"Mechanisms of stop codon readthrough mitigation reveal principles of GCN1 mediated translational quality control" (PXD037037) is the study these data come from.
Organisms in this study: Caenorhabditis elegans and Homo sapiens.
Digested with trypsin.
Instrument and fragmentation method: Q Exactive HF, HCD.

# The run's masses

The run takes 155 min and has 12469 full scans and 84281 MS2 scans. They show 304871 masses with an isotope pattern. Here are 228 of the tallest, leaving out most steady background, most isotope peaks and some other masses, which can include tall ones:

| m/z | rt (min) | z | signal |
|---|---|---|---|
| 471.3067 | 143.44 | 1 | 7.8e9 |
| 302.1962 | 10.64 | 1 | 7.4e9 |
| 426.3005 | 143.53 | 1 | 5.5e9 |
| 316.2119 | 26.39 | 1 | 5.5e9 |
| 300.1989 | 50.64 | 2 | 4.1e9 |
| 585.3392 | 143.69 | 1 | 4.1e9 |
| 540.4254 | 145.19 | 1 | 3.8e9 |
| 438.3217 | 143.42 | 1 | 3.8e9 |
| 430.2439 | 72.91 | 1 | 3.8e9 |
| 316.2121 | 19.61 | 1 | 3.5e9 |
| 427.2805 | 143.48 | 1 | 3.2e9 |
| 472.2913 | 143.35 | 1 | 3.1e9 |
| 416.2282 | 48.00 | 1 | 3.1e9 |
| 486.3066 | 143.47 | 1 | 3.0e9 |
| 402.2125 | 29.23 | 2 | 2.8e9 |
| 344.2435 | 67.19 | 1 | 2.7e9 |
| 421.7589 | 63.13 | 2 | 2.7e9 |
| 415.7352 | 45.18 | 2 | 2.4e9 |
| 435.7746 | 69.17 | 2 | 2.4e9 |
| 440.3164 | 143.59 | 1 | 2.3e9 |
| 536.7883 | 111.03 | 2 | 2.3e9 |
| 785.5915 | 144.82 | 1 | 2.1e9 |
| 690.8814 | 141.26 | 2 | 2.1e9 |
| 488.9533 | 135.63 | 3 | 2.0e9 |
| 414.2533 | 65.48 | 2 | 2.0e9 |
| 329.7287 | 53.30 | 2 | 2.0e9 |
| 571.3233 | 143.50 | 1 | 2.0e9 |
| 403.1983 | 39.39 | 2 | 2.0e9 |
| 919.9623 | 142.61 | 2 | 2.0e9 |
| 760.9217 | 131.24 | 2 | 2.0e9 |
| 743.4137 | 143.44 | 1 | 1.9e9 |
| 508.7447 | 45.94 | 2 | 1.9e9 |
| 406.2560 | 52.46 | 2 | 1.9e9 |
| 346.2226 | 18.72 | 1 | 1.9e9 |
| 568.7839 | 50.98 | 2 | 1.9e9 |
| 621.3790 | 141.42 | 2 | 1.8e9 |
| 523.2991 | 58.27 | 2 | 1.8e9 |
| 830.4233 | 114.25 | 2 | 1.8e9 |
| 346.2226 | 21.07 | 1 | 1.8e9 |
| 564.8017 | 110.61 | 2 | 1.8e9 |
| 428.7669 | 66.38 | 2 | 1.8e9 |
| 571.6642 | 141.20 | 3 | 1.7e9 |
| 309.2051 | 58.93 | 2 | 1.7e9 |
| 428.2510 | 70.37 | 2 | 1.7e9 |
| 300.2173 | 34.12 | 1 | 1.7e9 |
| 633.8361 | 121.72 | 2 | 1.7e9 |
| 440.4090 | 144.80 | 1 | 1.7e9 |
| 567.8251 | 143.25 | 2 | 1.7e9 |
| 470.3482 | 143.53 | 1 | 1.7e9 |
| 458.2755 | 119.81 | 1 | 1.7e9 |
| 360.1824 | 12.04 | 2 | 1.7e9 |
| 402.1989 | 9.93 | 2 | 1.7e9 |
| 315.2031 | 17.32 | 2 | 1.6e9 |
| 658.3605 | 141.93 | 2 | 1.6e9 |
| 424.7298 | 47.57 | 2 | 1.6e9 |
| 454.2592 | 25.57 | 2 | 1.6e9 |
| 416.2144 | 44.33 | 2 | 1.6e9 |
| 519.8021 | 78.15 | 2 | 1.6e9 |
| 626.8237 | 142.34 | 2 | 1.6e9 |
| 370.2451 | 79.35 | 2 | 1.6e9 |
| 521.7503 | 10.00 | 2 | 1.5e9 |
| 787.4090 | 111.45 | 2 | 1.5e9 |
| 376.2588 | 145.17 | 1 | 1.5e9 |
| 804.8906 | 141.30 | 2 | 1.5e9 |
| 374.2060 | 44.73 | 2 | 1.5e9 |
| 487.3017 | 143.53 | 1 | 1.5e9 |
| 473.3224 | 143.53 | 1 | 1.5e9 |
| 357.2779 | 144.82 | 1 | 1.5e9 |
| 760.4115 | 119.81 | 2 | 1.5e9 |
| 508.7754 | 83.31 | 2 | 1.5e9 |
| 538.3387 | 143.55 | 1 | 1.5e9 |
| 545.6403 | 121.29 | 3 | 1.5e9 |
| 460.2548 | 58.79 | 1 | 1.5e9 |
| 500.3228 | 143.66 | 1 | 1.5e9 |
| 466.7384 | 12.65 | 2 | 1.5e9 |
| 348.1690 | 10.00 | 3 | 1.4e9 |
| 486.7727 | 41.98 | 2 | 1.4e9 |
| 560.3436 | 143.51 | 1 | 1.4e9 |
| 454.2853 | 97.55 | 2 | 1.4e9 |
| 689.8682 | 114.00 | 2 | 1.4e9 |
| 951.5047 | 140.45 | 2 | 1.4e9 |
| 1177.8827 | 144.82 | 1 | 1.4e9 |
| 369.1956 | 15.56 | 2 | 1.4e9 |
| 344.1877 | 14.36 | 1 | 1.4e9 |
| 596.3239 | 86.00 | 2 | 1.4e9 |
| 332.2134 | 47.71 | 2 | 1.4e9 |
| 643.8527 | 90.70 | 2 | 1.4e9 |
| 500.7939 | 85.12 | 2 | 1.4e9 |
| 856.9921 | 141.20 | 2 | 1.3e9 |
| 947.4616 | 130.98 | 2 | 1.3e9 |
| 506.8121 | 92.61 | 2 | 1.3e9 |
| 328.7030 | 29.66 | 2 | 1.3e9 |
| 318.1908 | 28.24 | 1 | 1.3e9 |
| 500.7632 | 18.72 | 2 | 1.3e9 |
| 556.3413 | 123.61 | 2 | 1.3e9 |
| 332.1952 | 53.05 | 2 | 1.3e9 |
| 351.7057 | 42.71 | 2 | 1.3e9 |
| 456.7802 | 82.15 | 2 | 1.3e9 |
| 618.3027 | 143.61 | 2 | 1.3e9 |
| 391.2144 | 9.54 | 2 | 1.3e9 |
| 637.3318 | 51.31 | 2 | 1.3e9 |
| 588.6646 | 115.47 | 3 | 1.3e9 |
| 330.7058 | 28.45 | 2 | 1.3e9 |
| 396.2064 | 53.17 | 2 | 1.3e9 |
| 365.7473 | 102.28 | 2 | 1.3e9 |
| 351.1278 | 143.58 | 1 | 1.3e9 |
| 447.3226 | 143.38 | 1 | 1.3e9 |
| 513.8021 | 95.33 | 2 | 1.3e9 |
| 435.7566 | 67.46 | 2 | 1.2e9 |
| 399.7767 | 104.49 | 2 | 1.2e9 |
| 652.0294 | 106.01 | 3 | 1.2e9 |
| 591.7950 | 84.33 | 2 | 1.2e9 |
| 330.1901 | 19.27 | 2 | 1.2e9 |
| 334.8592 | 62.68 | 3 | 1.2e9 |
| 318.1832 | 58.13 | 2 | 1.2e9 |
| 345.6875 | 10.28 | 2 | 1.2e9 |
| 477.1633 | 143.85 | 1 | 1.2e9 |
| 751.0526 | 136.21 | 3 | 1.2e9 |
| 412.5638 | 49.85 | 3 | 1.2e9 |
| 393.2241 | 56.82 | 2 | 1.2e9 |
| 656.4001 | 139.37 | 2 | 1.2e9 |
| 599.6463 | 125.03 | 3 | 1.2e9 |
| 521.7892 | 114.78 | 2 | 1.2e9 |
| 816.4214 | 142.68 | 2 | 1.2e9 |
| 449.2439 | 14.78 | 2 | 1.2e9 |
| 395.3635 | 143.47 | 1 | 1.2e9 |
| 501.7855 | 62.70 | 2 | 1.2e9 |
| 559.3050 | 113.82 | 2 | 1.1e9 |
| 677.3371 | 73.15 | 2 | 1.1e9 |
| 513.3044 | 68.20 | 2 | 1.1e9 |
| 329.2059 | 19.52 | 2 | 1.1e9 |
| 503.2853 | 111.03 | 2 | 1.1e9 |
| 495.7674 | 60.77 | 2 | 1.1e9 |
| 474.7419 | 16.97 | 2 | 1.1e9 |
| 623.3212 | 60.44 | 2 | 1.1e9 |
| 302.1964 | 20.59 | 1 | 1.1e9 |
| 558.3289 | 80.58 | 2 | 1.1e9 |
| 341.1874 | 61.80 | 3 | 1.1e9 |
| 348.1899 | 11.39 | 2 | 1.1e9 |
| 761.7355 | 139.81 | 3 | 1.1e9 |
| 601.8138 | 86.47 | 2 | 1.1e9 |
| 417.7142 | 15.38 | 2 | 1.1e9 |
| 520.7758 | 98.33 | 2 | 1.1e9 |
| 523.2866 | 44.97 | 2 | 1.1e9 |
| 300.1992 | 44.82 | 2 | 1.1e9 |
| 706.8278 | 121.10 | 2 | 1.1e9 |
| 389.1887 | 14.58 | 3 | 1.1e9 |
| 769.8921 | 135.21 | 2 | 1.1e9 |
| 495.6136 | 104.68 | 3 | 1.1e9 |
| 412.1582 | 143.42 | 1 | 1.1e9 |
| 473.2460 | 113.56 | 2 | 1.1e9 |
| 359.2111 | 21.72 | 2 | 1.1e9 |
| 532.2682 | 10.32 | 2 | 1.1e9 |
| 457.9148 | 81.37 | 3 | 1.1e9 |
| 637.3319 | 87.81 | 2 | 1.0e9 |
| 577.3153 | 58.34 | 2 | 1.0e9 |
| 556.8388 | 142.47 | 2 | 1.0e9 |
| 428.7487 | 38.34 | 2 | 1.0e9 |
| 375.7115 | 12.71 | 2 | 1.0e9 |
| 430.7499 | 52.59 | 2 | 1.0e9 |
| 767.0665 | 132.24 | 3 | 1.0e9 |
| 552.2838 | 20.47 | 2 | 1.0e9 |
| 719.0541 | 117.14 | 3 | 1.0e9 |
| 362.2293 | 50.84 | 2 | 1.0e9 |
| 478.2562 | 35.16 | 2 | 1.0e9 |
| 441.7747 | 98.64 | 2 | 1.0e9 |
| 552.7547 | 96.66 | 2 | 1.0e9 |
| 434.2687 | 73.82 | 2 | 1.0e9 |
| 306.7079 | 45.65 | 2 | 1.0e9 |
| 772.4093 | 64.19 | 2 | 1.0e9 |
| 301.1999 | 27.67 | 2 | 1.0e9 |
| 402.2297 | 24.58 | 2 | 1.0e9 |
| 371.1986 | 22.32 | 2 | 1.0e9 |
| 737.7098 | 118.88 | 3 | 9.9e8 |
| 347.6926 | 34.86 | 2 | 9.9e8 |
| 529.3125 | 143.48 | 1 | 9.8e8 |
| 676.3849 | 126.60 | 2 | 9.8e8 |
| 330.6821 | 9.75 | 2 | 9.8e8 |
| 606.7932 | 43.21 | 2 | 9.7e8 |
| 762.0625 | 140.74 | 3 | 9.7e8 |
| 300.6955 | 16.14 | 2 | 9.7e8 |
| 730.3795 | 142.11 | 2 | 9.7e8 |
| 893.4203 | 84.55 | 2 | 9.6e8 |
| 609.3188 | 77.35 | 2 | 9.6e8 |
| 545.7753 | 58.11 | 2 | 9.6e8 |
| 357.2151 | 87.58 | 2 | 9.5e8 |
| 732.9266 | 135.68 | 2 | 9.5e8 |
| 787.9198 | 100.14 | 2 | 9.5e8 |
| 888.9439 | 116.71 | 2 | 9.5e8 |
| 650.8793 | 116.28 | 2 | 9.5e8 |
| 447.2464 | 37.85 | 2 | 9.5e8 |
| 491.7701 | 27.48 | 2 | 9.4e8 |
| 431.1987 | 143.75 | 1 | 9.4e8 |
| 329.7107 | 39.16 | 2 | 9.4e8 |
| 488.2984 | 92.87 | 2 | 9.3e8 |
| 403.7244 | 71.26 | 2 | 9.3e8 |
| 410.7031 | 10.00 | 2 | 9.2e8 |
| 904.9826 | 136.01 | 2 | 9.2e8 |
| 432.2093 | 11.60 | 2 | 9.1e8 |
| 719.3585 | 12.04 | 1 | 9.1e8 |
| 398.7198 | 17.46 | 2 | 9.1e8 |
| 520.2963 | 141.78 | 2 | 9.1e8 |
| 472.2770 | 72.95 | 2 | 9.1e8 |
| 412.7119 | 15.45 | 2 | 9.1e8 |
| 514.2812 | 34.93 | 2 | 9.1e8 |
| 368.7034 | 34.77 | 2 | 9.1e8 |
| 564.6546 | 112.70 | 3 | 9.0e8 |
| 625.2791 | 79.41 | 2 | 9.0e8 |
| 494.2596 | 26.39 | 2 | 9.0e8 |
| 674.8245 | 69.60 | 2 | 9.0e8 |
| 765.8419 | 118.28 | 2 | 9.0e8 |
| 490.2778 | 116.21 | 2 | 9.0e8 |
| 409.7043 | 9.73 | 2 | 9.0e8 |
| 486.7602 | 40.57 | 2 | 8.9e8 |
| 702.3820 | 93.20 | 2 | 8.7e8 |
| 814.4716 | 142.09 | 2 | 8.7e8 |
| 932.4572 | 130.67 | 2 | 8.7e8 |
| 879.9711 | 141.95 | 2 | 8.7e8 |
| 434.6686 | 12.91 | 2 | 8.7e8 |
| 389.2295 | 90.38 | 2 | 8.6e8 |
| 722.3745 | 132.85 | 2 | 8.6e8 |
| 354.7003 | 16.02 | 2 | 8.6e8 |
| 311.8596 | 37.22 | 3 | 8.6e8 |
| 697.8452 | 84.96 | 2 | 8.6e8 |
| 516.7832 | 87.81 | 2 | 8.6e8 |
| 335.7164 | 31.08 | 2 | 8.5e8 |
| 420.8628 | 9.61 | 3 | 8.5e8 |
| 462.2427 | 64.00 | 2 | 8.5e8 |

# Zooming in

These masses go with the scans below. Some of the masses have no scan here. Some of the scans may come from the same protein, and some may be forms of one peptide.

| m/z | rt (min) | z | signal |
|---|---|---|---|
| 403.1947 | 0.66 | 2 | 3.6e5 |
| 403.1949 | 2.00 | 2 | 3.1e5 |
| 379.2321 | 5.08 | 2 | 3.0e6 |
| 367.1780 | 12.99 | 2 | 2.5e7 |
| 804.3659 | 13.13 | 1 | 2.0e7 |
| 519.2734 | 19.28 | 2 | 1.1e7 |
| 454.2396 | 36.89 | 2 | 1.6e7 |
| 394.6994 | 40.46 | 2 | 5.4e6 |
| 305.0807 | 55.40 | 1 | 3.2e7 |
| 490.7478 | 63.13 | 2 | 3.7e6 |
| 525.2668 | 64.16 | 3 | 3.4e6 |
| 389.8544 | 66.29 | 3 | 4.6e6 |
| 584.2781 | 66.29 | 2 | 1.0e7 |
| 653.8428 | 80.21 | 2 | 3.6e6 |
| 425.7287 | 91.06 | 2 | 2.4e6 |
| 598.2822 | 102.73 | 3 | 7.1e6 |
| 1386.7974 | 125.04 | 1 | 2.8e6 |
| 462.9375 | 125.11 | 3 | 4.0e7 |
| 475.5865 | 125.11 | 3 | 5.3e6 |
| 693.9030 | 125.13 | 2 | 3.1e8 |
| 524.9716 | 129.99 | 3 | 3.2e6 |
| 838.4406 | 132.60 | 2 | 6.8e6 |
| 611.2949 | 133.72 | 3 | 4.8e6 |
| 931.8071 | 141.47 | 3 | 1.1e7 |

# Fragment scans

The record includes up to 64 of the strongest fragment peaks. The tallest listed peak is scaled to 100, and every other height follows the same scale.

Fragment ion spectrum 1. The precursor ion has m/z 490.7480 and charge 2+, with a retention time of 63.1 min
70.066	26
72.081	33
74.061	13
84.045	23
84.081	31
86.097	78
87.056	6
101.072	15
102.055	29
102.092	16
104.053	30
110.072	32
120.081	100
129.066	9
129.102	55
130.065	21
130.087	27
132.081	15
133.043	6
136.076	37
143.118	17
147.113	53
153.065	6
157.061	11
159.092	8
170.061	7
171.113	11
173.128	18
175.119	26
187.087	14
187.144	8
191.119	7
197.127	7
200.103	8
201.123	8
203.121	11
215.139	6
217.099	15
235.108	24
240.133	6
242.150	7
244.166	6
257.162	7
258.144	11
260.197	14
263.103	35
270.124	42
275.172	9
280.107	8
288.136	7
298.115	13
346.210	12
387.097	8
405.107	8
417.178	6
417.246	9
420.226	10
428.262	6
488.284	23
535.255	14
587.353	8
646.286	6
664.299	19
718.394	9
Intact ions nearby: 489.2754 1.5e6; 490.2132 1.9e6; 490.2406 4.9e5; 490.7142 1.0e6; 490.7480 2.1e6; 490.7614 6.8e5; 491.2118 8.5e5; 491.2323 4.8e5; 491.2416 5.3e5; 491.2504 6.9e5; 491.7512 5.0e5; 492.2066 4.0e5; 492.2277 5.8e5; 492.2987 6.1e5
Likeliest peptide: FDMVAAAQK
How sure: 99%
Peak annotations:
70.066	26	none
72.081	33	immonium V
74.061	13	none
84.045	23	immonium Q-17
84.081	31	immonium K-17
86.097	78	none
87.056	6	none
101.072	15	immonium Q
102.055	29	none
102.092	16	none
104.053	30	immonium M
110.072	32	none
120.081	100	immonium F
129.066	9	none
129.102	55	y1-18
130.065	21	none
130.087	27	y1-17
132.081	15	none
133.043	6	none
136.076	37	none
143.118	17	none
147.113	53	y1
153.065	6	none
157.061	11	none
159.092	8	none
170.061	7	none
171.113	11	none
173.128	18	none
175.119	26	none
187.087	14	none
187.144	8	none
191.119	7	none
197.127	7	none
200.103	8	none
201.123	8	none
203.121	11	none
215.139	6	none
217.099	15	none
235.108	24	a2
240.133	6	none
242.150	7	VAA internal
244.166	6	none
257.162	7	y2-18
258.144	11	y2-17
260.197	14	none
263.103	35	b2
270.124	42	none
275.172	9	y2
280.107	8	none
288.136	7	none
298.115	13	none
346.210	12	y3
387.097	8	none
405.107	8	none
417.178	6	DMVA internal
417.246	9	y4
420.226	10	none
428.262	6	none
488.284	23	y5
535.255	14	none
587.353	8	y6
646.286	6	none
664.299	19	none
718.394	9	y7

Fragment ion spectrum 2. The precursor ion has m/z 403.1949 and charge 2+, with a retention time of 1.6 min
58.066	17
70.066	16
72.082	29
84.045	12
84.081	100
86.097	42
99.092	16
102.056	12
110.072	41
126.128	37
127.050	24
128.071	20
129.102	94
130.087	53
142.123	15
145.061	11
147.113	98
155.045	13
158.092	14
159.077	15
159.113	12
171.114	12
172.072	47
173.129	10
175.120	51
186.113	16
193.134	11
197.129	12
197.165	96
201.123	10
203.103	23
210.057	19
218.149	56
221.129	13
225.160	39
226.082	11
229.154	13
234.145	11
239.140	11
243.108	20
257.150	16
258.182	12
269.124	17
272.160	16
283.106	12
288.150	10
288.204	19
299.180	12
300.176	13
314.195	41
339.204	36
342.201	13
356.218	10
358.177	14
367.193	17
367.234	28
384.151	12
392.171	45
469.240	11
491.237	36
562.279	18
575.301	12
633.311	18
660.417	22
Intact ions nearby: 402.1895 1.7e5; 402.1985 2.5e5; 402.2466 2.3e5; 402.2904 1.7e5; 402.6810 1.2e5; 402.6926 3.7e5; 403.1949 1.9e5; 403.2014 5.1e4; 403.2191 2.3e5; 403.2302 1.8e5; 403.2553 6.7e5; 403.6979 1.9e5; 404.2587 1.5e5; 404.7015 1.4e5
Likeliest peptide: GNAAVGC[+57.0215]R picked at isotope +1
How sure: 99%
Peak annotations:
58.066	17	none
70.066	16	none
72.082	29	immonium V
84.045	12	none
84.081	100	none
86.097	42	none
99.092	16	none
102.056	12	none
110.072	41	none
126.128	37	none
127.050	24	none
128.071	20	none
129.102	94	none
130.087	53	none
142.123	15	none
145.061	11	none
147.113	98	none
155.045	13	b2-17
158.092	14	y1-17
159.077	15	none
159.113	12	none
171.114	12	none
172.072	47	b2
173.129	10	none
175.120	51	y1
186.113	16	none
193.134	11	none
197.129	12	none
197.165	96	none
201.123	10	none
203.103	23	none
210.057	19	none
218.149	56	none
221.129	13	none
225.160	39	none
226.082	11	b3-17
229.154	13	none
234.145	11	none
239.140	11	none
243.108	20	b3
257.150	16	none
258.182	12	none
269.124	17	none
272.160	16	none
283.106	12	none
288.150	10	none
288.204	19	none
299.180	12	none
300.176	13	none
314.195	41	none
339.204	36	none
342.201	13	none
356.218	10	none
358.177	14	none
367.193	17	none
367.234	28	none
384.151	12	none
392.171	45	y3
469.240	11	none
491.237	36	y4
562.279	18	y5
575.301	12	none
633.311	18	y6
660.417	22	none

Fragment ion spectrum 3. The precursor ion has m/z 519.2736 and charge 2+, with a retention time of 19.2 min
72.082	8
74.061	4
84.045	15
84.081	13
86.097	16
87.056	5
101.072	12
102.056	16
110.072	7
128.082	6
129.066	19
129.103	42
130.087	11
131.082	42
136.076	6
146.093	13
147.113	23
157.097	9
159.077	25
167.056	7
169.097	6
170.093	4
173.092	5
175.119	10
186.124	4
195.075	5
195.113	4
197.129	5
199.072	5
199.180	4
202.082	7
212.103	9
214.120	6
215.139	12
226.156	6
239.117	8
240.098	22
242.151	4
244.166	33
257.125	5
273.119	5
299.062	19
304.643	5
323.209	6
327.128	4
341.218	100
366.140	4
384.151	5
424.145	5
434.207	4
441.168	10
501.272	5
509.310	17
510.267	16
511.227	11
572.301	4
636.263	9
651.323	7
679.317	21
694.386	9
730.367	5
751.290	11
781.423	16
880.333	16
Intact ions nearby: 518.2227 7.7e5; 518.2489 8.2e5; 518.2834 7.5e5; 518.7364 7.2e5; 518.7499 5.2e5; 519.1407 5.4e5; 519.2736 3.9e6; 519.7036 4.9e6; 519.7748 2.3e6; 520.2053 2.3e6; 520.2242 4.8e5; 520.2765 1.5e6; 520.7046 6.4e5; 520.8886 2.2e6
Likeliest peptide: QQSGGAPAPPK
How sure: 99%
Peak annotations:
72.082	8	none
74.061	4	none
84.045	15	immonium Q-17
84.081	13	immonium K-17
86.097	16	none
87.056	5	none
101.072	12	a1
102.056	16	none
110.072	7	none
128.082	6	none
129.066	19	GA internal
129.103	42	y1-18
130.087	11	y1-17
131.082	42	none
136.076	6	none
146.093	13	none
147.113	23	y1
157.097	9	none
159.077	25	none
167.056	7	none
169.097	6	AP internal
170.093	4	none
173.092	5	none
175.119	10	none
186.124	4	none
195.075	5	none
195.113	4	PP internal
197.129	5	none
199.072	5	none
199.180	4	none
202.082	7	SGG internal
212.103	9	none
214.120	6	none
215.139	12	none
226.156	6	y2-18
239.117	8	b2-18
240.098	22	b2-17
242.151	4	none
244.166	33	y2
257.125	5	b2
273.119	5	QSG internal
299.062	19	none
304.643	5	none
323.209	6	y3-18
327.128	4	b3-17
341.218	100	y3
366.140	4	none
384.151	5	b4-17
424.145	5	none
434.207	4	none
441.168	10	b5-17
501.272	5	none
509.310	17	y5
510.267	16	prec-18^2
511.227	11	b6-18
572.301	4	none
636.263	9	none
651.323	7	none
679.317	21	b8-18
694.386	9	y8
730.367	5	none
751.290	11	none
781.423	16	y9
880.333	16	none

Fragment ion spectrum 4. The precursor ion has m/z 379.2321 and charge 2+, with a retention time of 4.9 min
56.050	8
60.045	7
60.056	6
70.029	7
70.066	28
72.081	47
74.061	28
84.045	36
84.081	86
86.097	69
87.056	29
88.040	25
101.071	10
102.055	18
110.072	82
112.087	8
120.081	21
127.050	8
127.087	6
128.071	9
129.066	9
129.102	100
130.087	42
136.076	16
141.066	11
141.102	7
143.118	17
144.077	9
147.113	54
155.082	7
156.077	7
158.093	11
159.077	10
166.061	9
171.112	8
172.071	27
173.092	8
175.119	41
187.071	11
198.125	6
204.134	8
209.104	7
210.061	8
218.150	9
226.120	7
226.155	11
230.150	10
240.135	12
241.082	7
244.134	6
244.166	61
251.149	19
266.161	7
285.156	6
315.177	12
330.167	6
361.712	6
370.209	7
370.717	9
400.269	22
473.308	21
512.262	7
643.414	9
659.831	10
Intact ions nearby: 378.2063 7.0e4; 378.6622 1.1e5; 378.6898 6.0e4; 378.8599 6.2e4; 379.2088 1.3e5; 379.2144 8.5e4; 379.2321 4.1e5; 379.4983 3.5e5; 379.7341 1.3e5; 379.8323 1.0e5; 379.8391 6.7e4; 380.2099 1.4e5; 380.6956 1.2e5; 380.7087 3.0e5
Likeliest peptide: NGITKPK
How sure: 98%
Peak annotations:
56.050	8	none
60.045	7	none
60.056	6	none
70.029	7	none
70.066	28	immonium P
72.081	47	none
74.061	28	immonium T
84.045	36	none
84.081	86	immonium K-17
86.097	69	immonium L/I
87.056	29	a1
88.040	25	none
101.071	10	none
102.055	18	none
110.072	82	none
112.087	8	none
120.081	21	none
127.050	8	none
127.087	6	none
128.071	9	none
129.066	9	none
129.102	100	y1-18
130.087	42	y1-17
136.076	16	none
141.066	11	none
141.102	7	none
143.118	17	none
144.077	9	a2
147.113	54	y1
155.082	7	none
156.077	7	none
158.093	11	none
159.077	10	none
166.061	9	none
171.112	8	none
172.071	27	b2
173.092	8	none
175.119	41	none
187.071	11	none
198.125	6	none
204.134	8	none
209.104	7	none
210.061	8	none
218.150	9	none
226.120	7	none
226.155	11	y2-18
230.150	10	none
240.135	12	none
241.082	7	none
244.134	6	none
244.166	61	y2
251.149	19	none
266.161	7	none
285.156	6	b3
315.177	12	none
330.167	6	none
361.712	6	none
370.209	7	none
370.717	9	prec-17^2
400.269	22	none
473.308	21	y4
512.262	7	none
643.414	9	y6
659.831	10	none

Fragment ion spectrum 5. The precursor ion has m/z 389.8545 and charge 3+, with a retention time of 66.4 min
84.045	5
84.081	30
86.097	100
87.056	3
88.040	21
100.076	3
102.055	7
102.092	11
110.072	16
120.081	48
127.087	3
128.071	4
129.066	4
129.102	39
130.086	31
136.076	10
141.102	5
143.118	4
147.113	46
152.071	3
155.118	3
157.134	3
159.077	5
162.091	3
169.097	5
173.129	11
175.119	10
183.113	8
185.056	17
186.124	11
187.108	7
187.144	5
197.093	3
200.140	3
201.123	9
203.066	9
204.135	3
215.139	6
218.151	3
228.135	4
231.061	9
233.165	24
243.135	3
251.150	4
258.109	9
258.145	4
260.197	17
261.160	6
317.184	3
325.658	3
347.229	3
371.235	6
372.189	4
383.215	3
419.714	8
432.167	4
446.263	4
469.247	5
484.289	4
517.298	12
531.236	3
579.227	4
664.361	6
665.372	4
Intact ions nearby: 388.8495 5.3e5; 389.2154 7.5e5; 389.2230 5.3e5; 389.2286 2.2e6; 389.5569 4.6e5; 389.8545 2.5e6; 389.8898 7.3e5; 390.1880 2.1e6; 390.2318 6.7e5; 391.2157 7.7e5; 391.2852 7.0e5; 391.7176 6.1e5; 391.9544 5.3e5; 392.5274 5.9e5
Likeliest peptide: DDVC[+57.0215]RDFLK
How sure: 99%
Peak annotations:
84.045	5	none
84.081	30	immonium K-17
86.097	100	immonium L/I
87.056	3	none
88.040	21	a1
100.076	3	none
102.055	7	none
102.092	11	none
110.072	16	none
120.081	48	immonium F
127.087	3	none
128.071	4	none
129.066	4	none
129.102	39	y1-18
130.086	31	y1-17
136.076	10	none
141.102	5	none
143.118	4	none
147.113	46	y1
152.071	3	none
155.118	3	none
157.134	3	none
159.077	5	none
162.091	3	none
169.097	5	none
173.129	11	none
175.119	10	none
183.113	8	none
185.056	17	none
186.124	11	none
187.108	7	none
187.144	5	none
197.093	3	none
200.140	3	none
201.123	9	none
203.066	9	a2
204.135	3	y3^2
215.139	6	none
218.151	3	none
228.135	4	none
231.061	9	b2
233.165	24	FL-28 internal
243.135	3	none
251.150	4	none
258.109	9	none
258.145	4	none
260.197	17	y2
261.160	6	FL internal
317.184	3	none
325.658	3	none
347.229	3	none
371.235	6	none
372.189	4	none
383.215	3	none
419.714	8	y6^2
432.167	4	C[+57.0215]RD internal
446.263	4	none
469.247	5	y7^2
484.289	4	none
517.298	12	none
531.236	3	DVC[+57.0215]R internal
579.227	4	none
664.361	6	none
665.372	4	none

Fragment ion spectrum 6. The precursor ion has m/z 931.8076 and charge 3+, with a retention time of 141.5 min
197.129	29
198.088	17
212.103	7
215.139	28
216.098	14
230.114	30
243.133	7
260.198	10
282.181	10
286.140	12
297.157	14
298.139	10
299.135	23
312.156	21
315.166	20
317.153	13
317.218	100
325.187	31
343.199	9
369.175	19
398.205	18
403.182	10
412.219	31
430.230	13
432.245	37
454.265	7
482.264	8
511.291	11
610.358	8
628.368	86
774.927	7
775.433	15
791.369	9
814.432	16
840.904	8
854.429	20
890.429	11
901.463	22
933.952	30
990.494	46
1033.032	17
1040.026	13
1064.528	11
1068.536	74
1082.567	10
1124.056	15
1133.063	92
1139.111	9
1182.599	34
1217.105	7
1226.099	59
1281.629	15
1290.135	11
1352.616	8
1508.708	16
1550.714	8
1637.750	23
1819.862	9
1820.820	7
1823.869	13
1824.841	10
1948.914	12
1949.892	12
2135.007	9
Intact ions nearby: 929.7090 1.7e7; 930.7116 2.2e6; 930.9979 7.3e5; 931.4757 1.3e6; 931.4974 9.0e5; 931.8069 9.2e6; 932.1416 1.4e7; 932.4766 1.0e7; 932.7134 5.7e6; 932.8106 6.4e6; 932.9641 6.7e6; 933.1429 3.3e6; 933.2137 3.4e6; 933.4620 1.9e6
Likeliest peptide: no confident match

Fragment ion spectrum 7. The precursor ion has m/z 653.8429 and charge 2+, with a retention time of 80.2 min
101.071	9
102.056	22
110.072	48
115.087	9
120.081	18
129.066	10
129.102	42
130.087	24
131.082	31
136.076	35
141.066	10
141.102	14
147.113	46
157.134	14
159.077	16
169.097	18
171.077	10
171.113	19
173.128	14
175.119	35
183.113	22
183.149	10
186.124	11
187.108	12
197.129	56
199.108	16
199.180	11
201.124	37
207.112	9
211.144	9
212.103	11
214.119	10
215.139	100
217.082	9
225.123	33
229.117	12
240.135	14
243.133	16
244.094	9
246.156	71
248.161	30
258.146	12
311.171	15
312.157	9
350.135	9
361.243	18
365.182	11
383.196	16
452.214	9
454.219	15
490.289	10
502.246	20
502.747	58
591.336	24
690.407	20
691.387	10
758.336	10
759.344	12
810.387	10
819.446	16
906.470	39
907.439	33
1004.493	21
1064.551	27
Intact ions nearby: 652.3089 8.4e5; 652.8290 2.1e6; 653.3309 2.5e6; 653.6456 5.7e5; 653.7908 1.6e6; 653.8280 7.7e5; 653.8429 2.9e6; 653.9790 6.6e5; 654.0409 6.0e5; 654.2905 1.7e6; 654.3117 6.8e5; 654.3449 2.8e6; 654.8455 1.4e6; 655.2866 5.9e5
Likeliest peptide: ELGTSEVTEITK
How sure: 99%
Peak annotations:
101.071	9	none
102.056	22	a1
110.072	48	none
115.087	9	none
120.081	18	none
129.066	10	none
129.102	42	y1-18
130.087	24	y1-17
131.082	31	none
136.076	35	none
141.066	10	none
141.102	14	none
147.113	46	y1
157.134	14	none
159.077	16	none
169.097	18	none
171.077	10	none
171.113	19	none
173.128	14	none
175.119	35	none
183.113	22	none
183.149	10	none
186.124	11	none
187.108	12	none
197.129	56	none
199.108	16	none
199.180	11	none
201.124	37	none
207.112	9	none
211.144	9	none
212.103	11	none
214.119	10	none
215.139	100	a2
217.082	9	none
225.123	33	b2-18
229.117	12	none
240.135	14	none
243.133	16	b2
244.094	9	none
246.156	71	none
248.161	30	y2
258.146	12	none
311.171	15	none
312.157	9	none
350.135	9	none
361.243	18	y3
365.182	11	none
383.196	16	b4-18
452.214	9	none
454.219	15	none
490.289	10	y4
502.246	20	none
502.747	58	none
591.336	24	y5
690.407	20	y6
691.387	10	none
758.336	10	none
759.344	12	none
810.387	10	none
819.446	16	y7
906.470	39	y8
907.439	33	none
1004.493	21	none
1064.551	27	y10

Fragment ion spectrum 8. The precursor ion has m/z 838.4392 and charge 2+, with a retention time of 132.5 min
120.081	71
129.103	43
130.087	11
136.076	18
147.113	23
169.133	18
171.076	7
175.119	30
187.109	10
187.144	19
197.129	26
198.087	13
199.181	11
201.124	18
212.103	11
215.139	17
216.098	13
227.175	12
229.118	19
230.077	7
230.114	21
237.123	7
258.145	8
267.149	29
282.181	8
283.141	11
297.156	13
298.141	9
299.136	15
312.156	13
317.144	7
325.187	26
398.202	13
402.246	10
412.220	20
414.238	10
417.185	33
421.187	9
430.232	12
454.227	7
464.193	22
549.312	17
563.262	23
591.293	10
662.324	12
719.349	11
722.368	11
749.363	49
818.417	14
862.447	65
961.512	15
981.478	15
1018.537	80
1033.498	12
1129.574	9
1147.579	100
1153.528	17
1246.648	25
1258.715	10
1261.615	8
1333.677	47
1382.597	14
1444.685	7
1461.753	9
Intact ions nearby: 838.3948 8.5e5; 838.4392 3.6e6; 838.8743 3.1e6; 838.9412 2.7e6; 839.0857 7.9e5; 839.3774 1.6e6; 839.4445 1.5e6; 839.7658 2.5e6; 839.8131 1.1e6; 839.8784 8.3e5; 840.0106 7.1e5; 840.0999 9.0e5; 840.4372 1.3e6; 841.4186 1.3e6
Likeliest peptide: ITQSVEGVLSVVREC[+57.0215]
How sure: 99%
Peak annotations:
120.081	71	none
129.103	43	none
130.087	11	none
136.076	18	none
147.113	23	none
169.133	18	none
171.076	7	none
175.119	30	none
187.109	10	SV internal
187.144	19	a2
197.129	26	b2-18
198.087	13	QS-18 internal
199.181	11	none
201.124	18	LS internal
212.103	11	TQ-18 internal
215.139	17	b2
216.098	13	QS internal
227.175	12	none
229.118	19	VE internal
230.077	7	none
230.114	21	TQ internal
237.123	7	none
258.145	8	none
267.149	29	none
282.181	8	none
283.141	11	none
297.156	13	none
298.141	9	none
299.136	15	TQS-18 internal
312.156	13	none
317.144	7	TQS internal
325.187	26	b3-18
398.202	13	none
402.246	10	none
412.220	20	b4-18
414.238	10	none
417.185	33	none
421.187	9	none
430.232	12	b4
454.227	7	none
464.193	22	y3
549.312	17	none
563.262	23	y4
591.293	10	none
662.324	12	y5
719.349	11	none
722.368	11	y13-18^2
749.363	49	y6
818.417	14	none
862.447	65	y7
961.512	15	y8
981.478	15	none
1018.537	80	y9
1033.498	12	none
1129.574	9	y10-18
1147.579	100	y10
1153.528	17	none
1246.648	25	y11
1258.715	10	none
1261.615	8	none
1333.677	47	y12
1382.597	14	none
1444.685	7	none
1461.753	9	none

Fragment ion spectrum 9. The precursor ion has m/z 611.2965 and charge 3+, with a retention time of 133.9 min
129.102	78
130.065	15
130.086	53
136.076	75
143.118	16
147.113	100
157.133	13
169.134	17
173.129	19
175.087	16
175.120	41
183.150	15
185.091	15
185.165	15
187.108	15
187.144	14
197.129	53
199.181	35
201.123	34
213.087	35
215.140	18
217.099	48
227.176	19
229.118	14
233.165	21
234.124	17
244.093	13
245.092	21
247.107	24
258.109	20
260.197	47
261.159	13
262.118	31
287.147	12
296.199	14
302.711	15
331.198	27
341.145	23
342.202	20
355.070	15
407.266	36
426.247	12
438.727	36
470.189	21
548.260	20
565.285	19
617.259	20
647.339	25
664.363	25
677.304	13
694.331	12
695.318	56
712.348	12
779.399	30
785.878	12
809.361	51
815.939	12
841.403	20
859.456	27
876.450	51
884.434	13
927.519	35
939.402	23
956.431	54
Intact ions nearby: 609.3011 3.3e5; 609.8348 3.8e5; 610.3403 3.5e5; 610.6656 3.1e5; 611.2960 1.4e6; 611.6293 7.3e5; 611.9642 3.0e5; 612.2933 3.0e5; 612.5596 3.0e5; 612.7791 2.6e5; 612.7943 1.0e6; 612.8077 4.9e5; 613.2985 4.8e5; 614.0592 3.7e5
Likeliest peptide: FNFRFEDPDQEFIK
How sure: 99%
Peak annotations:
129.102	78	y1-18
130.065	15	none
130.086	53	y1-17
136.076	75	none
143.118	16	none
147.113	100	y1
157.133	13	none
169.134	17	none
173.129	19	none
175.087	16	none
175.120	41	none
183.150	15	none
185.091	15	none
185.165	15	none
187.108	15	none
187.144	14	none
197.129	53	none
199.181	35	none
201.123	34	none
213.087	35	none
215.140	18	none
217.099	48	none
227.176	19	none
229.118	14	none
233.165	21	none
234.124	17	a2
244.093	13	none
245.092	21	b2-17
247.107	24	none
258.109	20	none
260.197	47	y2
261.159	13	none
262.118	31	b2
287.147	12	none
296.199	14	none
302.711	15	none
331.198	27	none
341.145	23	PDQ internal
342.202	20	none
355.070	15	none
407.266	36	y3
426.247	12	none
438.727	36	y7^2
470.189	21	PDQE internal
548.260	20	b4-17
565.285	19	b4
617.259	20	PDQEF internal
647.339	25	y5-17
664.363	25	y5
677.304	13	none
694.331	12	none
695.318	56	b5-17
712.348	12	b5
779.399	30	y6
785.878	12	y12^2
809.361	51	none
815.939	12	none
841.403	20	b6
859.456	27	none
876.450	51	y7
884.434	13	none
927.519	35	none
939.402	23	b7-17
956.431	54	b7

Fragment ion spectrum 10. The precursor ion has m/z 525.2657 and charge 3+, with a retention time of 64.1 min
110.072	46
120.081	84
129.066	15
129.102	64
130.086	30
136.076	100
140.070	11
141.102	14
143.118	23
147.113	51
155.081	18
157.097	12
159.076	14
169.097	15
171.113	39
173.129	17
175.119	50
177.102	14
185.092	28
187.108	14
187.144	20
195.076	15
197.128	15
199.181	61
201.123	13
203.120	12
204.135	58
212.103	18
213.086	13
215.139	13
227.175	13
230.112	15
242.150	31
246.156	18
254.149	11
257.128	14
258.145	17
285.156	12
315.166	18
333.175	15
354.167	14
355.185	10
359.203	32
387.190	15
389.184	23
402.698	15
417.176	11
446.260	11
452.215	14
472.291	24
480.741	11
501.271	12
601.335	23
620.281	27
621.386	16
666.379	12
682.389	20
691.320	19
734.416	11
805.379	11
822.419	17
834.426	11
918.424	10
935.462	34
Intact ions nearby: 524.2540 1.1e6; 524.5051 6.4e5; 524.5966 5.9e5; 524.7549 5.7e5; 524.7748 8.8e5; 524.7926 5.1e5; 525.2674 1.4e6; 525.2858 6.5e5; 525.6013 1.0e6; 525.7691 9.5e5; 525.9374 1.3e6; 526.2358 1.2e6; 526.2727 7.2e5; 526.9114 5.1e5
Likeliest peptide: none found

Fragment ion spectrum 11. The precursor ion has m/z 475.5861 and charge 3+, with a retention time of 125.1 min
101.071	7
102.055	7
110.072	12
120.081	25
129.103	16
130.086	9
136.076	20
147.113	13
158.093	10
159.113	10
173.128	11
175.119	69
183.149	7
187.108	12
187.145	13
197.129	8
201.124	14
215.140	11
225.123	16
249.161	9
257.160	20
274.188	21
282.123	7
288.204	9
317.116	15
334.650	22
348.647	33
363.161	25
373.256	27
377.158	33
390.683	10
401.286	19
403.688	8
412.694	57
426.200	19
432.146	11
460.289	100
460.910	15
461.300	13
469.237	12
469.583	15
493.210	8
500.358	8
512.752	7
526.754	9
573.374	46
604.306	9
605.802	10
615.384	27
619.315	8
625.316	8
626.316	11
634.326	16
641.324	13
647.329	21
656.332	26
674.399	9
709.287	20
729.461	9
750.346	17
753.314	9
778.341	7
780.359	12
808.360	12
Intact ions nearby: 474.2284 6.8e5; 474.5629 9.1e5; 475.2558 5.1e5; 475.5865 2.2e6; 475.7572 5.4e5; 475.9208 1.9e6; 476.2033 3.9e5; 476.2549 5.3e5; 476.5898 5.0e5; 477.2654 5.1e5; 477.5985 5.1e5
Likeliest peptide: ITQSVEGVLSVVR with a calcium ion in place of two protons (+37.947 Da); the site is not settled
How sure: 90%
Peak annotations:
101.071	7	immonium Q
102.055	7	none
110.072	12	none
120.081	25	none
129.103	16	none
130.086	9	none
136.076	20	none
147.113	13	none
158.093	10	y1-17
159.113	10	none
173.128	11	none
175.119	69	y1
183.149	7	none
187.108	12	none
187.145	13	a2
197.129	8	b2-18
201.124	14	none
215.140	11	b2
225.123	16	none
249.161	9	none
257.160	20	y2-17
274.188	21	y2
282.123	7	none
288.204	9	none
317.116	15	none
334.650	22	none
348.647	33	none
363.161	25	none
373.256	27	y3
377.158	33	none
390.683	10	none
401.286	19	none
403.688	8	none
412.694	57	none
426.200	19	none
432.146	11	none
460.289	100	y4
460.910	15	none
461.300	13	none
469.237	12	none
469.583	15	prec-18^3
493.210	8	none
500.358	8	none
512.752	7	none
526.754	9	none
573.374	46	y5
604.306	9	none
605.802	10	y11^2
615.384	27	none
619.315	8	none
625.316	8	none
626.316	11	none
634.326	16	none
641.324	13	none
647.329	21	y12-18^2
656.332	26	y12^2
674.399	9	none
709.287	20	none
729.461	9	y7
750.346	17	none
753.314	9	b7
778.341	7	none
780.359	12	none
808.360	12	none

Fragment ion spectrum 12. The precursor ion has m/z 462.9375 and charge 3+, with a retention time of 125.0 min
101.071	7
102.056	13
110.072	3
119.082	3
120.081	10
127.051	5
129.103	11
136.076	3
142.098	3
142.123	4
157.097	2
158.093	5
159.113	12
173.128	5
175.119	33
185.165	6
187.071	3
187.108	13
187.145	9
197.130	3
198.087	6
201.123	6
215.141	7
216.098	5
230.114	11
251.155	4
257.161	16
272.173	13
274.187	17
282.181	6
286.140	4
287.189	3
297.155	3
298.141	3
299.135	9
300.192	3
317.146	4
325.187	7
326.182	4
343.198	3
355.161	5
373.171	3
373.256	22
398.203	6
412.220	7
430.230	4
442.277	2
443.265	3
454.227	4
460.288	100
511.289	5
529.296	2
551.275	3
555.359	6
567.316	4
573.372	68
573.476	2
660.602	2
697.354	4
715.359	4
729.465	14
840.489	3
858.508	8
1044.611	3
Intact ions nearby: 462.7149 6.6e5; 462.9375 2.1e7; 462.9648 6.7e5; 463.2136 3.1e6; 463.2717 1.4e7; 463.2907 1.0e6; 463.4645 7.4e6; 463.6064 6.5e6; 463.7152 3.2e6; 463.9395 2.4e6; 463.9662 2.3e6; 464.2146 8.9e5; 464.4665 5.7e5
Against scan 11, this peptide measures about 37.95 Da lighter. Shared peaks include scan 11's b2, y1, y2, y3, y4, y5 and y7. Moved by the same mass: scan 11's b7 to 715.359.
Likeliest peptide: ITQSVEGVLSVVR
How sure: 99%
Peak annotations:
101.071	7	immonium Q
102.056	13	immonium E
110.072	3	none
119.082	3	none
120.081	10	none
127.051	5	none
129.103	11	GV-28 internal
136.076	3	none
142.098	3	none
142.123	4	none
157.097	2	GV internal
158.093	5	y1-17
159.113	12	SV-28 internal
173.128	5	LS-28 internal
175.119	33	y1
185.165	6	none
187.071	3	EG internal
187.108	13	SV internal
187.145	9	a2
197.130	3	b2-18
198.087	6	QS-18 internal
201.123	6	LS internal
215.141	7	b2
216.098	5	QS internal
230.114	11	TQ internal
251.155	4	none
257.161	16	y2-17
272.173	13	none
274.187	17	y2
282.181	6	VLS-18 internal
286.140	4	VEG internal
287.189	3	y5^2
297.155	3	none
298.141	3	none
299.135	9	TQS-18 internal
300.192	3	VLS internal
317.146	4	TQS internal
325.187	7	b3-18
326.182	4	none
343.198	3	b3
355.161	5	none
373.171	3	SVEG internal
373.256	22	y3
398.203	6	none
412.220	7	b4-18
430.230	4	b4
442.277	2	y4-18
443.265	3	y4-17
454.227	4	none
460.288	100	y4
511.289	5	b5-18
529.296	2	b5
551.275	3	none
555.359	6	y5-18
567.316	4	none
573.372	68	y5
573.476	2	none
660.602	2	none
697.354	4	b7-18
715.359	4	b7
729.465	14	y7
840.489	3	y8-18
858.508	8	y8
1044.611	3	y10

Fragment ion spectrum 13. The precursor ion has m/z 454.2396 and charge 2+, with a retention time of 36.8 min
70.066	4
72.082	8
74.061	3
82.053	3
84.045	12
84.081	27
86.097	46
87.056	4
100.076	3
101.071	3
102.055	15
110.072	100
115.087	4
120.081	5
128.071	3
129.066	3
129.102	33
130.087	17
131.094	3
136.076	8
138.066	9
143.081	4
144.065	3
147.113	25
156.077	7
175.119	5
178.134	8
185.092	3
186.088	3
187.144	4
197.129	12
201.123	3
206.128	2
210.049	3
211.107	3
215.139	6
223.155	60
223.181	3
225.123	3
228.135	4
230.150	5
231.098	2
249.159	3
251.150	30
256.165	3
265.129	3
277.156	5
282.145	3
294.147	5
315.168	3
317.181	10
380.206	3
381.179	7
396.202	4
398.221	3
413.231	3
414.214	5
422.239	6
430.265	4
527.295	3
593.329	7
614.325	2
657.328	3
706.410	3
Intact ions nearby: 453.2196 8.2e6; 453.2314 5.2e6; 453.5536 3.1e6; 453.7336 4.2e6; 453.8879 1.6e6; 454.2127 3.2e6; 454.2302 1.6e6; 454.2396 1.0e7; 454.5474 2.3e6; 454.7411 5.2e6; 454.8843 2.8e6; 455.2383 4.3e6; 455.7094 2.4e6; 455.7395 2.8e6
Likeliest peptide: no reliable match

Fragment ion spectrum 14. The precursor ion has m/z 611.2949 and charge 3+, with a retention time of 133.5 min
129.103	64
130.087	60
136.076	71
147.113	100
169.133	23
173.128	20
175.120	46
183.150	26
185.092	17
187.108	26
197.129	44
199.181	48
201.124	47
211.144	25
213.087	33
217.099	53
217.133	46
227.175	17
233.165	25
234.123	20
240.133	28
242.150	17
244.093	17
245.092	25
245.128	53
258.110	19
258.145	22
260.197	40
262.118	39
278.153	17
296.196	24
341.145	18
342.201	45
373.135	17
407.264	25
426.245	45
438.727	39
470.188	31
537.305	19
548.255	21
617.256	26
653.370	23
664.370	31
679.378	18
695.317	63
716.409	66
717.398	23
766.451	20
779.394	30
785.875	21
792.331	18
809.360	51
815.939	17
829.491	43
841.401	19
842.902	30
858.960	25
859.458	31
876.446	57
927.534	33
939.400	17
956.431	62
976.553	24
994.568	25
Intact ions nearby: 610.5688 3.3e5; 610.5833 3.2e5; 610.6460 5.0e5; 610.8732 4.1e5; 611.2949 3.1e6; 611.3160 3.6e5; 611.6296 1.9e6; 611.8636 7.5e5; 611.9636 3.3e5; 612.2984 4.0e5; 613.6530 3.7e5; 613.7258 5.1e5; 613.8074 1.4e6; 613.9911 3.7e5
Same precursor as scan 9 and at about the same time. Recurring here: that scan's y1, y2, y3, y5, y6, y7, y7^2 and y12^2.
Likeliest peptide: FNFRFEDPDQEFIK
How sure: 99%
Peak annotations:
129.103	64	y1-18
130.087	60	y1-17
136.076	71	none
147.113	100	y1
169.133	23	none
173.128	20	none
175.120	46	none
183.150	26	none
185.092	17	none
187.108	26	none
197.129	44	none
199.181	48	none
201.124	47	none
211.144	25	none
213.087	33	none
217.099	53	none
217.133	46	none
227.175	17	none
233.165	25	none
234.123	20	a2
240.133	28	none
242.150	17	none
244.093	17	none
245.092	25	b2-17
245.128	53	none
258.110	19	none
258.145	22	none
260.197	40	y2
262.118	39	b2
278.153	17	none
296.196	24	none
341.145	18	PDQ internal
342.201	45	none
373.135	17	DQE internal
407.264	25	y3
426.245	45	none
438.727	39	y7^2
470.188	31	PDQE internal
537.305	19	none
548.255	21	none
617.256	26	PDQEF internal
653.370	23	none
664.370	31	y5
679.378	18	none
695.317	63	none
716.409	66	none
717.398	23	none
766.451	20	none
779.394	30	y6
785.875	21	y12^2
792.331	18	none
809.360	51	none
815.939	17	none
829.491	43	none
841.401	19	b6
842.902	30	y13^2
858.960	25	none
859.458	31	none
876.446	57	y7
927.534	33	none
939.400	17	b7-17
956.431	62	b7
976.553	24	none
994.568	25	none

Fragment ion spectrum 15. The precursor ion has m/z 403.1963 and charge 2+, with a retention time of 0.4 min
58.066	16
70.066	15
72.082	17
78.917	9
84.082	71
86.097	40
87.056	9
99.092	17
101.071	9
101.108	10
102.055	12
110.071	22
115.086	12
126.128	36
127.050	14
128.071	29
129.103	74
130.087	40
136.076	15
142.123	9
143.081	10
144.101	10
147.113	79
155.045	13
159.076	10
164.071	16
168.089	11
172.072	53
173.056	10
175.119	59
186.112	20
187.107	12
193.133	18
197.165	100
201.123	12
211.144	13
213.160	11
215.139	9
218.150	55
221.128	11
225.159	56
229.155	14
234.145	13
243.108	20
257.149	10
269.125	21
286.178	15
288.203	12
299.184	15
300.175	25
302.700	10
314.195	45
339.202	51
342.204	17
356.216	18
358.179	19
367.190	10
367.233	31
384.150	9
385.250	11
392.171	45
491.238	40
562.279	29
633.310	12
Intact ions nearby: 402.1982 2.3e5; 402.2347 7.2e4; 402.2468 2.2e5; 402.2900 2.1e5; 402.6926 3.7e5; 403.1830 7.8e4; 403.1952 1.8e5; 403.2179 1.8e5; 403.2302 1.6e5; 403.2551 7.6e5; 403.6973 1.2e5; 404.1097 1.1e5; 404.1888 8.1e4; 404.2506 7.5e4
Likeliest peptide: GNAAVGC[+57.0215]R picked at isotope +1
How sure: 99%
Peak annotations:
58.066	16	none
70.066	15	none
72.082	17	immonium V
78.917	9	none
84.082	71	none
86.097	40	none
87.056	9	immonium N
99.092	17	none
101.071	9	none
101.108	10	none
102.055	12	none
110.071	22	none
115.086	12	none
126.128	36	none
127.050	14	none
128.071	29	none
129.103	74	none
130.087	40	none
136.076	15	none
142.123	9	none
143.081	10	none
144.101	10	none
147.113	79	none
155.045	13	b2-17
159.076	10	none
164.071	16	none
168.089	11	none
172.072	53	b2
173.056	10	none
175.119	59	y1
186.112	20	none
187.107	12	none
193.133	18	none
197.165	100	none
201.123	12	none
211.144	13	none
213.160	11	none
215.139	9	none
218.150	55	none
221.128	11	none
225.159	56	none
229.155	14	none
234.145	13	none
243.108	20	b3
257.149	10	none
269.125	21	none
286.178	15	none
288.203	12	none
299.184	15	none
300.175	25	none
302.700	10	none
314.195	45	none
339.202	51	none
342.204	17	none
356.216	18	none
358.179	19	none
367.190	10	none
367.233	31	none
384.150	9	none
385.250	11	none
392.171	45	y3
491.238	40	y4
562.279	29	y5
633.310	12	y6

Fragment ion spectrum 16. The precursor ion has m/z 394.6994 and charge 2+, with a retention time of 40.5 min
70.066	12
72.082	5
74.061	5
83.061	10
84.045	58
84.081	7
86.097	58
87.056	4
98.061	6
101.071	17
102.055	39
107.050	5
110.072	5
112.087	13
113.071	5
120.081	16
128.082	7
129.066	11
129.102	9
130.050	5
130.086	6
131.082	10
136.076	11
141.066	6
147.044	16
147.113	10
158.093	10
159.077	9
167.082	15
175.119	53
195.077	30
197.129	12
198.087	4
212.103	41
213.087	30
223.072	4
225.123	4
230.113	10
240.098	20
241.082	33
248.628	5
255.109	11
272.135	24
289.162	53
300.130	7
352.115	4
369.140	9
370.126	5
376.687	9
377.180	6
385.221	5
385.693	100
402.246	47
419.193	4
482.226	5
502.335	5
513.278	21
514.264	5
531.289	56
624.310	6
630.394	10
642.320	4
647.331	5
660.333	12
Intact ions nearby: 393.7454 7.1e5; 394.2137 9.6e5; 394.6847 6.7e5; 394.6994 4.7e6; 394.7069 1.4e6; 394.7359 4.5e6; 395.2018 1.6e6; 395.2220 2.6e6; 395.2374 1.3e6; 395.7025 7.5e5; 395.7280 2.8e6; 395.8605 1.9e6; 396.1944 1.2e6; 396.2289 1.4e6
Likeliest peptide: QEEAGVR
How sure: 85%
Peak annotations:
70.066	12	none
72.082	5	immonium V
74.061	5	none
83.061	10	none
84.045	58	immonium E-18
84.081	7	none
86.097	58	none
87.056	4	none
98.061	6	none
101.071	17	a1
102.055	39	immonium E
107.050	5	none
110.072	5	none
112.087	13	immonium R-17
113.071	5	none
120.081	16	none
128.082	7	none
129.066	11	none
129.102	9	none
130.050	5	none
130.086	6	none
131.082	10	none
136.076	11	none
141.066	6	none
147.044	16	none
147.113	10	none
158.093	10	y1-17
159.077	9	none
167.082	15	none
175.119	53	y1
195.077	30	none
197.129	12	none
198.087	4	none
212.103	41	none
213.087	30	none
223.072	4	none
225.123	4	none
230.113	10	a2
240.098	20	b2-18
241.082	33	b2-17
248.628	5	none
255.109	11	none
272.135	24	none
289.162	53	none
300.130	7	none
352.115	4	none
369.140	9	b3-18
370.126	5	b3-17
376.687	9	none
377.180	6	none
385.221	5	y4-17
385.693	100	prec-18^2
402.246	47	y4
419.193	4	none
482.226	5	none
502.335	5	none
513.278	21	y5-18
514.264	5	y5-17
531.289	56	y5
624.310	6	none
630.394	10	none
642.320	4	y6-18
647.331	5	none
660.333	12	y6

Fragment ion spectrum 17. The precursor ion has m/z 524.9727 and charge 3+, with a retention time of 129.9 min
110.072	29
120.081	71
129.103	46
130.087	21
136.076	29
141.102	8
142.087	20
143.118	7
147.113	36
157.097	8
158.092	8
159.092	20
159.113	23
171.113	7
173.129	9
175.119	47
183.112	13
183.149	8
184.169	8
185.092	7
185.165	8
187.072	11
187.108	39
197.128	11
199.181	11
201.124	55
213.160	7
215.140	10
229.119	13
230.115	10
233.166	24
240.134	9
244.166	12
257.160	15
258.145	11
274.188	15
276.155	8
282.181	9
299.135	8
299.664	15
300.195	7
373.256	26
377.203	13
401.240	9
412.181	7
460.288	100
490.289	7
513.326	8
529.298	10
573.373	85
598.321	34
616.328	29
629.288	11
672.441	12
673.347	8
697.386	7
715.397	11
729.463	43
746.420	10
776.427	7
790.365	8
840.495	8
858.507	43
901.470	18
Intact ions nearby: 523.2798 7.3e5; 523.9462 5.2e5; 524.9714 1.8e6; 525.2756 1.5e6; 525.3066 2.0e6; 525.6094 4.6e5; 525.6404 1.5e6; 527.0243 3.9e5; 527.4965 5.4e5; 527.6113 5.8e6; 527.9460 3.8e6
Compared with scan 12, this peptide measures about 186.11 Da heavier. Shared peaks include that scan's y1, y2, y3, y4, y5, y7 and y8. Moved by the same mass: scan 12's b2 to 401.240 (b3 here), b3 to 529.298 (b4 here), b4 to 616.328 (b5 here), b5 to 715.397 (b6 here), b7 to 901.470 (b8 here).
Likeliest peptide: K[+58.0055]ITQSVEGVLSVVR
How sure: 70%
Peak annotations:
110.072	29	none
120.081	71	none
129.103	46	GV-28 internal
130.087	21	none
136.076	29	none
141.102	8	none
142.087	20	b2-17^2
143.118	7	none
147.113	36	none
157.097	8	GV internal
158.092	8	y1-17
159.092	20	none
159.113	23	a1
171.113	7	none
173.129	9	none
175.119	47	y1
183.112	13	none
183.149	8	none
184.169	8	none
185.092	7	none
185.165	8	VL-28 internal
187.072	11	EG internal
187.108	39	SV internal
197.128	11	IT-18 internal
199.181	11	none
201.124	55	b3^2
213.160	7	VL internal
215.140	10	IT internal
229.119	13	VE internal
230.115	10	TQ internal
233.166	24	none
240.134	9	none
244.166	12	none
257.160	15	y2-17
258.145	11	none
274.188	15	y2
276.155	8	none
282.181	9	b2-18
299.135	8	none
299.664	15	b5-18^2
300.195	7	b2
373.256	26	y3
377.203	13	none
401.240	9	b3
412.181	7	none
460.288	100	y4
490.289	7	none
513.326	8	none
529.298	10	b4
573.373	85	y5
598.321	34	b5-18
616.328	29	b5
629.288	11	none
672.441	12	y6
673.347	8	none
697.386	7	b6-18
715.397	11	b6
729.463	43	y7
746.420	10	none
776.427	7	none
790.365	8	none
840.495	8	y8-18
858.507	43	y8
901.470	18	b8

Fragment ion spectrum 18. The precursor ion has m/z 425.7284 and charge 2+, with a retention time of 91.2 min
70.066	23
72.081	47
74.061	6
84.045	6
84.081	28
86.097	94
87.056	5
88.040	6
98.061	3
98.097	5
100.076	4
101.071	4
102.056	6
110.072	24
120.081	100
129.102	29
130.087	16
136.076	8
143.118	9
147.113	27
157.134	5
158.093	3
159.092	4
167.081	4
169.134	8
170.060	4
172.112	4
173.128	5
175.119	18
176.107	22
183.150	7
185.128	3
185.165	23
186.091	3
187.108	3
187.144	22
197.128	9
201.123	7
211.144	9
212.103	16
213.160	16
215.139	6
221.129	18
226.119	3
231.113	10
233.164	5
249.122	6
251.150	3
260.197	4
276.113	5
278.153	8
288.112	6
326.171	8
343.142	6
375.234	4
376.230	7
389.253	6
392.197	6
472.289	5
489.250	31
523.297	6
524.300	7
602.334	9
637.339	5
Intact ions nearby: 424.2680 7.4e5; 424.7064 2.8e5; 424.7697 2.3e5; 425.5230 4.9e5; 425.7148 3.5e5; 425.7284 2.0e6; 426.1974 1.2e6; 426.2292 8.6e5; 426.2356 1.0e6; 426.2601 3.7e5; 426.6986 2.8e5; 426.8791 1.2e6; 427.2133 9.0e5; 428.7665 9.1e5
Likeliest peptide: FTLPNMK
How sure: 98%
Peak annotations:
70.066	23	immonium P
72.081	47	none
74.061	6	immonium T
84.045	6	none
84.081	28	immonium K-17
86.097	94	immonium L/I
87.056	5	immonium N
88.040	6	none
98.061	3	none
98.097	5	none
100.076	4	none
101.071	4	none
102.056	6	none
110.072	24	none
120.081	100	immonium F
129.102	29	y1-18
130.087	16	y1-17
136.076	8	none
143.118	9	none
147.113	27	y1
157.134	5	none
158.093	3	none
159.092	4	none
167.081	4	none
169.134	8	none
170.060	4	none
172.112	4	none
173.128	5	none
175.119	18	none
176.107	22	none
183.150	7	LP-28 internal
185.128	3	none
185.165	23	none
186.091	3	none
187.108	3	none
187.144	22	TL-28 internal
197.128	9	TL-18 internal
201.123	7	none
211.144	9	LP internal
212.103	16	PN internal
213.160	16	none
215.139	6	TL internal
221.129	18	a2
226.119	3	none
231.113	10	b2-18
233.164	5	none
249.122	6	b2
251.150	3	none
260.197	4	none
276.113	5	none
278.153	8	y2
288.112	6	none
326.171	8	none
343.142	6	PNM internal
375.234	4	none
376.230	7	none
389.253	6	none
392.197	6	y3
472.289	5	none
489.250	31	y4
523.297	6	none
524.300	7	none
602.334	9	y5
637.339	5	none

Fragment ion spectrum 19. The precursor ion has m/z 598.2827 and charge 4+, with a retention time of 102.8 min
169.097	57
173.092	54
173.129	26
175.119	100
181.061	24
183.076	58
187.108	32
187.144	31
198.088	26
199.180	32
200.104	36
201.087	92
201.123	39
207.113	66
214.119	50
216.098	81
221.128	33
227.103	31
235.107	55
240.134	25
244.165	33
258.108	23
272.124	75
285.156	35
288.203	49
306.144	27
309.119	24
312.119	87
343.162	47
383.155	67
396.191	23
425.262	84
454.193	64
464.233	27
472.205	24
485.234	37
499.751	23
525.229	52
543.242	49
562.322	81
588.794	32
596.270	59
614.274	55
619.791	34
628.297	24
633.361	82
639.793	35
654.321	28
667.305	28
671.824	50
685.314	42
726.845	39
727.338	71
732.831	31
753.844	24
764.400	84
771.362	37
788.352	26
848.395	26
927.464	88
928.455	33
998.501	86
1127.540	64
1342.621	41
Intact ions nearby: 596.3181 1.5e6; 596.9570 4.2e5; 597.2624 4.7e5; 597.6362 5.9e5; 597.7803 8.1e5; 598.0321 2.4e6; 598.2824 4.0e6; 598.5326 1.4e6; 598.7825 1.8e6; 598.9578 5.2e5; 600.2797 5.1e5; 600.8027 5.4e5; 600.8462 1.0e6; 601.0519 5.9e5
Likeliest peptide: EAEAAAAAYAQSQEAYMAHHLR picked at isotope +1
How sure: 99%
Peak annotations:
169.097	57	none
173.092	54	a2
173.129	26	none
175.119	100	y1
181.061	24	none
183.076	58	b2-18
187.108	32	none
187.144	31	none
198.088	26	QS-18 internal
199.180	32	none
200.104	36	AQ internal
201.087	92	b2
201.123	39	none
207.113	66	AY-28 internal
214.119	50	AAA internal
216.098	81	QS internal
221.128	33	none
227.103	31	none
235.107	55	AY internal
240.134	25	none
244.165	33	none
258.108	23	QE internal
272.124	75	AEA internal
285.156	35	AAAA internal
288.203	49	y2
306.144	27	AAY internal
309.119	24	none
312.119	87	b3-18
343.162	47	AEAA internal
383.155	67	b4-18
396.191	23	none
425.262	84	y3
454.193	64	b5-18
464.233	27	y7^2
472.205	24	b5
485.234	37	none
499.751	23	y8^2
525.229	52	b6-18
543.242	49	b6
562.322	81	y4
588.794	32	none
596.270	59	b7-18
614.274	55	b7
619.791	34	y10-17^2
628.297	24	y10^2
633.361	82	y5
639.793	35	none
654.321	28	none
667.305	28	b8-18
671.824	50	y11^2
685.314	42	b8
726.845	39	y12-18^2
727.338	71	y12-17^2
732.831	31	none
753.844	24	none
764.400	84	y6
771.362	37	y13^2
788.352	26	none
848.395	26	b9
927.464	88	y7
928.455	33	none
998.501	86	y8
1127.540	64	y9
1342.621	41	y11

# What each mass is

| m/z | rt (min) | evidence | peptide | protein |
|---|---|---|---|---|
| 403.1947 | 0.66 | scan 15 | GNAAVGC[+57.0215]R picked at isotope +1 | C15H9.9 |
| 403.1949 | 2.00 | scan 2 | GNAAVGC[+57.0215]R picked at isotope +1 | C15H9.9 |
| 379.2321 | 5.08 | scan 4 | NGITKPK | rpl-29 |
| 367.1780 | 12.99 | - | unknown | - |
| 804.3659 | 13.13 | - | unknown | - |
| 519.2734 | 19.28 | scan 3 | QQSGGAPAPPK | C3H1-type domain-containing protein (Q9N3F7) |
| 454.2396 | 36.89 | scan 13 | unknown | - |
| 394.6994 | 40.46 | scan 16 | QEEAGVR | - |
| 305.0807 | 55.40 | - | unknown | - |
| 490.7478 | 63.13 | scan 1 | FDMVAAAQK | Protein KRI1 homolog (Q20760) |
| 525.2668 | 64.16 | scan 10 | unknown | - |
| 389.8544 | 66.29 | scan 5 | DDVC[+57.0215]RDFLK | C3H1-type domain-containing protein (Q9N3F7) |
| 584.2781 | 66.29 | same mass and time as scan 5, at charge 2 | DDVC[+57.0215]RDFLK | C3H1-type domain-containing protein (Q9N3F7) |
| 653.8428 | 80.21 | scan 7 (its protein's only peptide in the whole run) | ELGTSEVTEITK | Protein HGH1 homolog (Q9BL64) (rests on one peptide) |
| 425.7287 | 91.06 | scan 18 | FTLPNMK | C35D10.10 |
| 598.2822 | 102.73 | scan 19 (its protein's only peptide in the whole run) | EAEAAAAAYAQSQEAYMAHHLR picked at isotope +1 | sut-1 (rests on one peptide) |
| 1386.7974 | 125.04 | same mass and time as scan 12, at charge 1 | ITQSVEGVLSVVR | C15H9.9 |
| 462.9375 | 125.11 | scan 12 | ITQSVEGVLSVVR | C15H9.9 |
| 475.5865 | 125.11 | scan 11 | ITQSVEGVLSVVR, carrying a calcium ion in place of two protons (+37.947 Da) at an undetermined site | C15H9.9 |
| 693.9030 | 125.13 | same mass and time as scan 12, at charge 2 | ITQSVEGVLSVVR | C15H9.9 |
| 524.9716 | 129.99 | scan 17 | K[+58.0055]ITQSVEGVLSVVR (uncertain) | C15H9.9, if the peptide is right |
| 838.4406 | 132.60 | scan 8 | ITQSVEGVLSVVREC[+57.0215] | C15H9.9 |
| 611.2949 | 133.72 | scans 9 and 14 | FNFRFEDPDQEFIK | Protein KRI1 homolog (Q20760) |
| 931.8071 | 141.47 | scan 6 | unknown | - |

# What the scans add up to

- Scans 1, 9 and 14: 2 peptides of Protein KRI1 homolog (CELE_F54C9.9, Q20760). These scans cover residues 284-297 and 465-473 of its 740 residues.
- Scans 2, 8, 11, 12 and 15: 3 peptides of Protein sleepless (C15H9.9, Q18032). These scans cover residues 58-65 and 67-81 of its 137 residues. Scan 17 may belong here too.
- Scans 3 and 5: 2 peptides of C3H1-type domain-containing protein (CELE_Y53G8AR.9, Q9N3F7). These scans cover residues 56-64 and 283-293 of its 315 residues.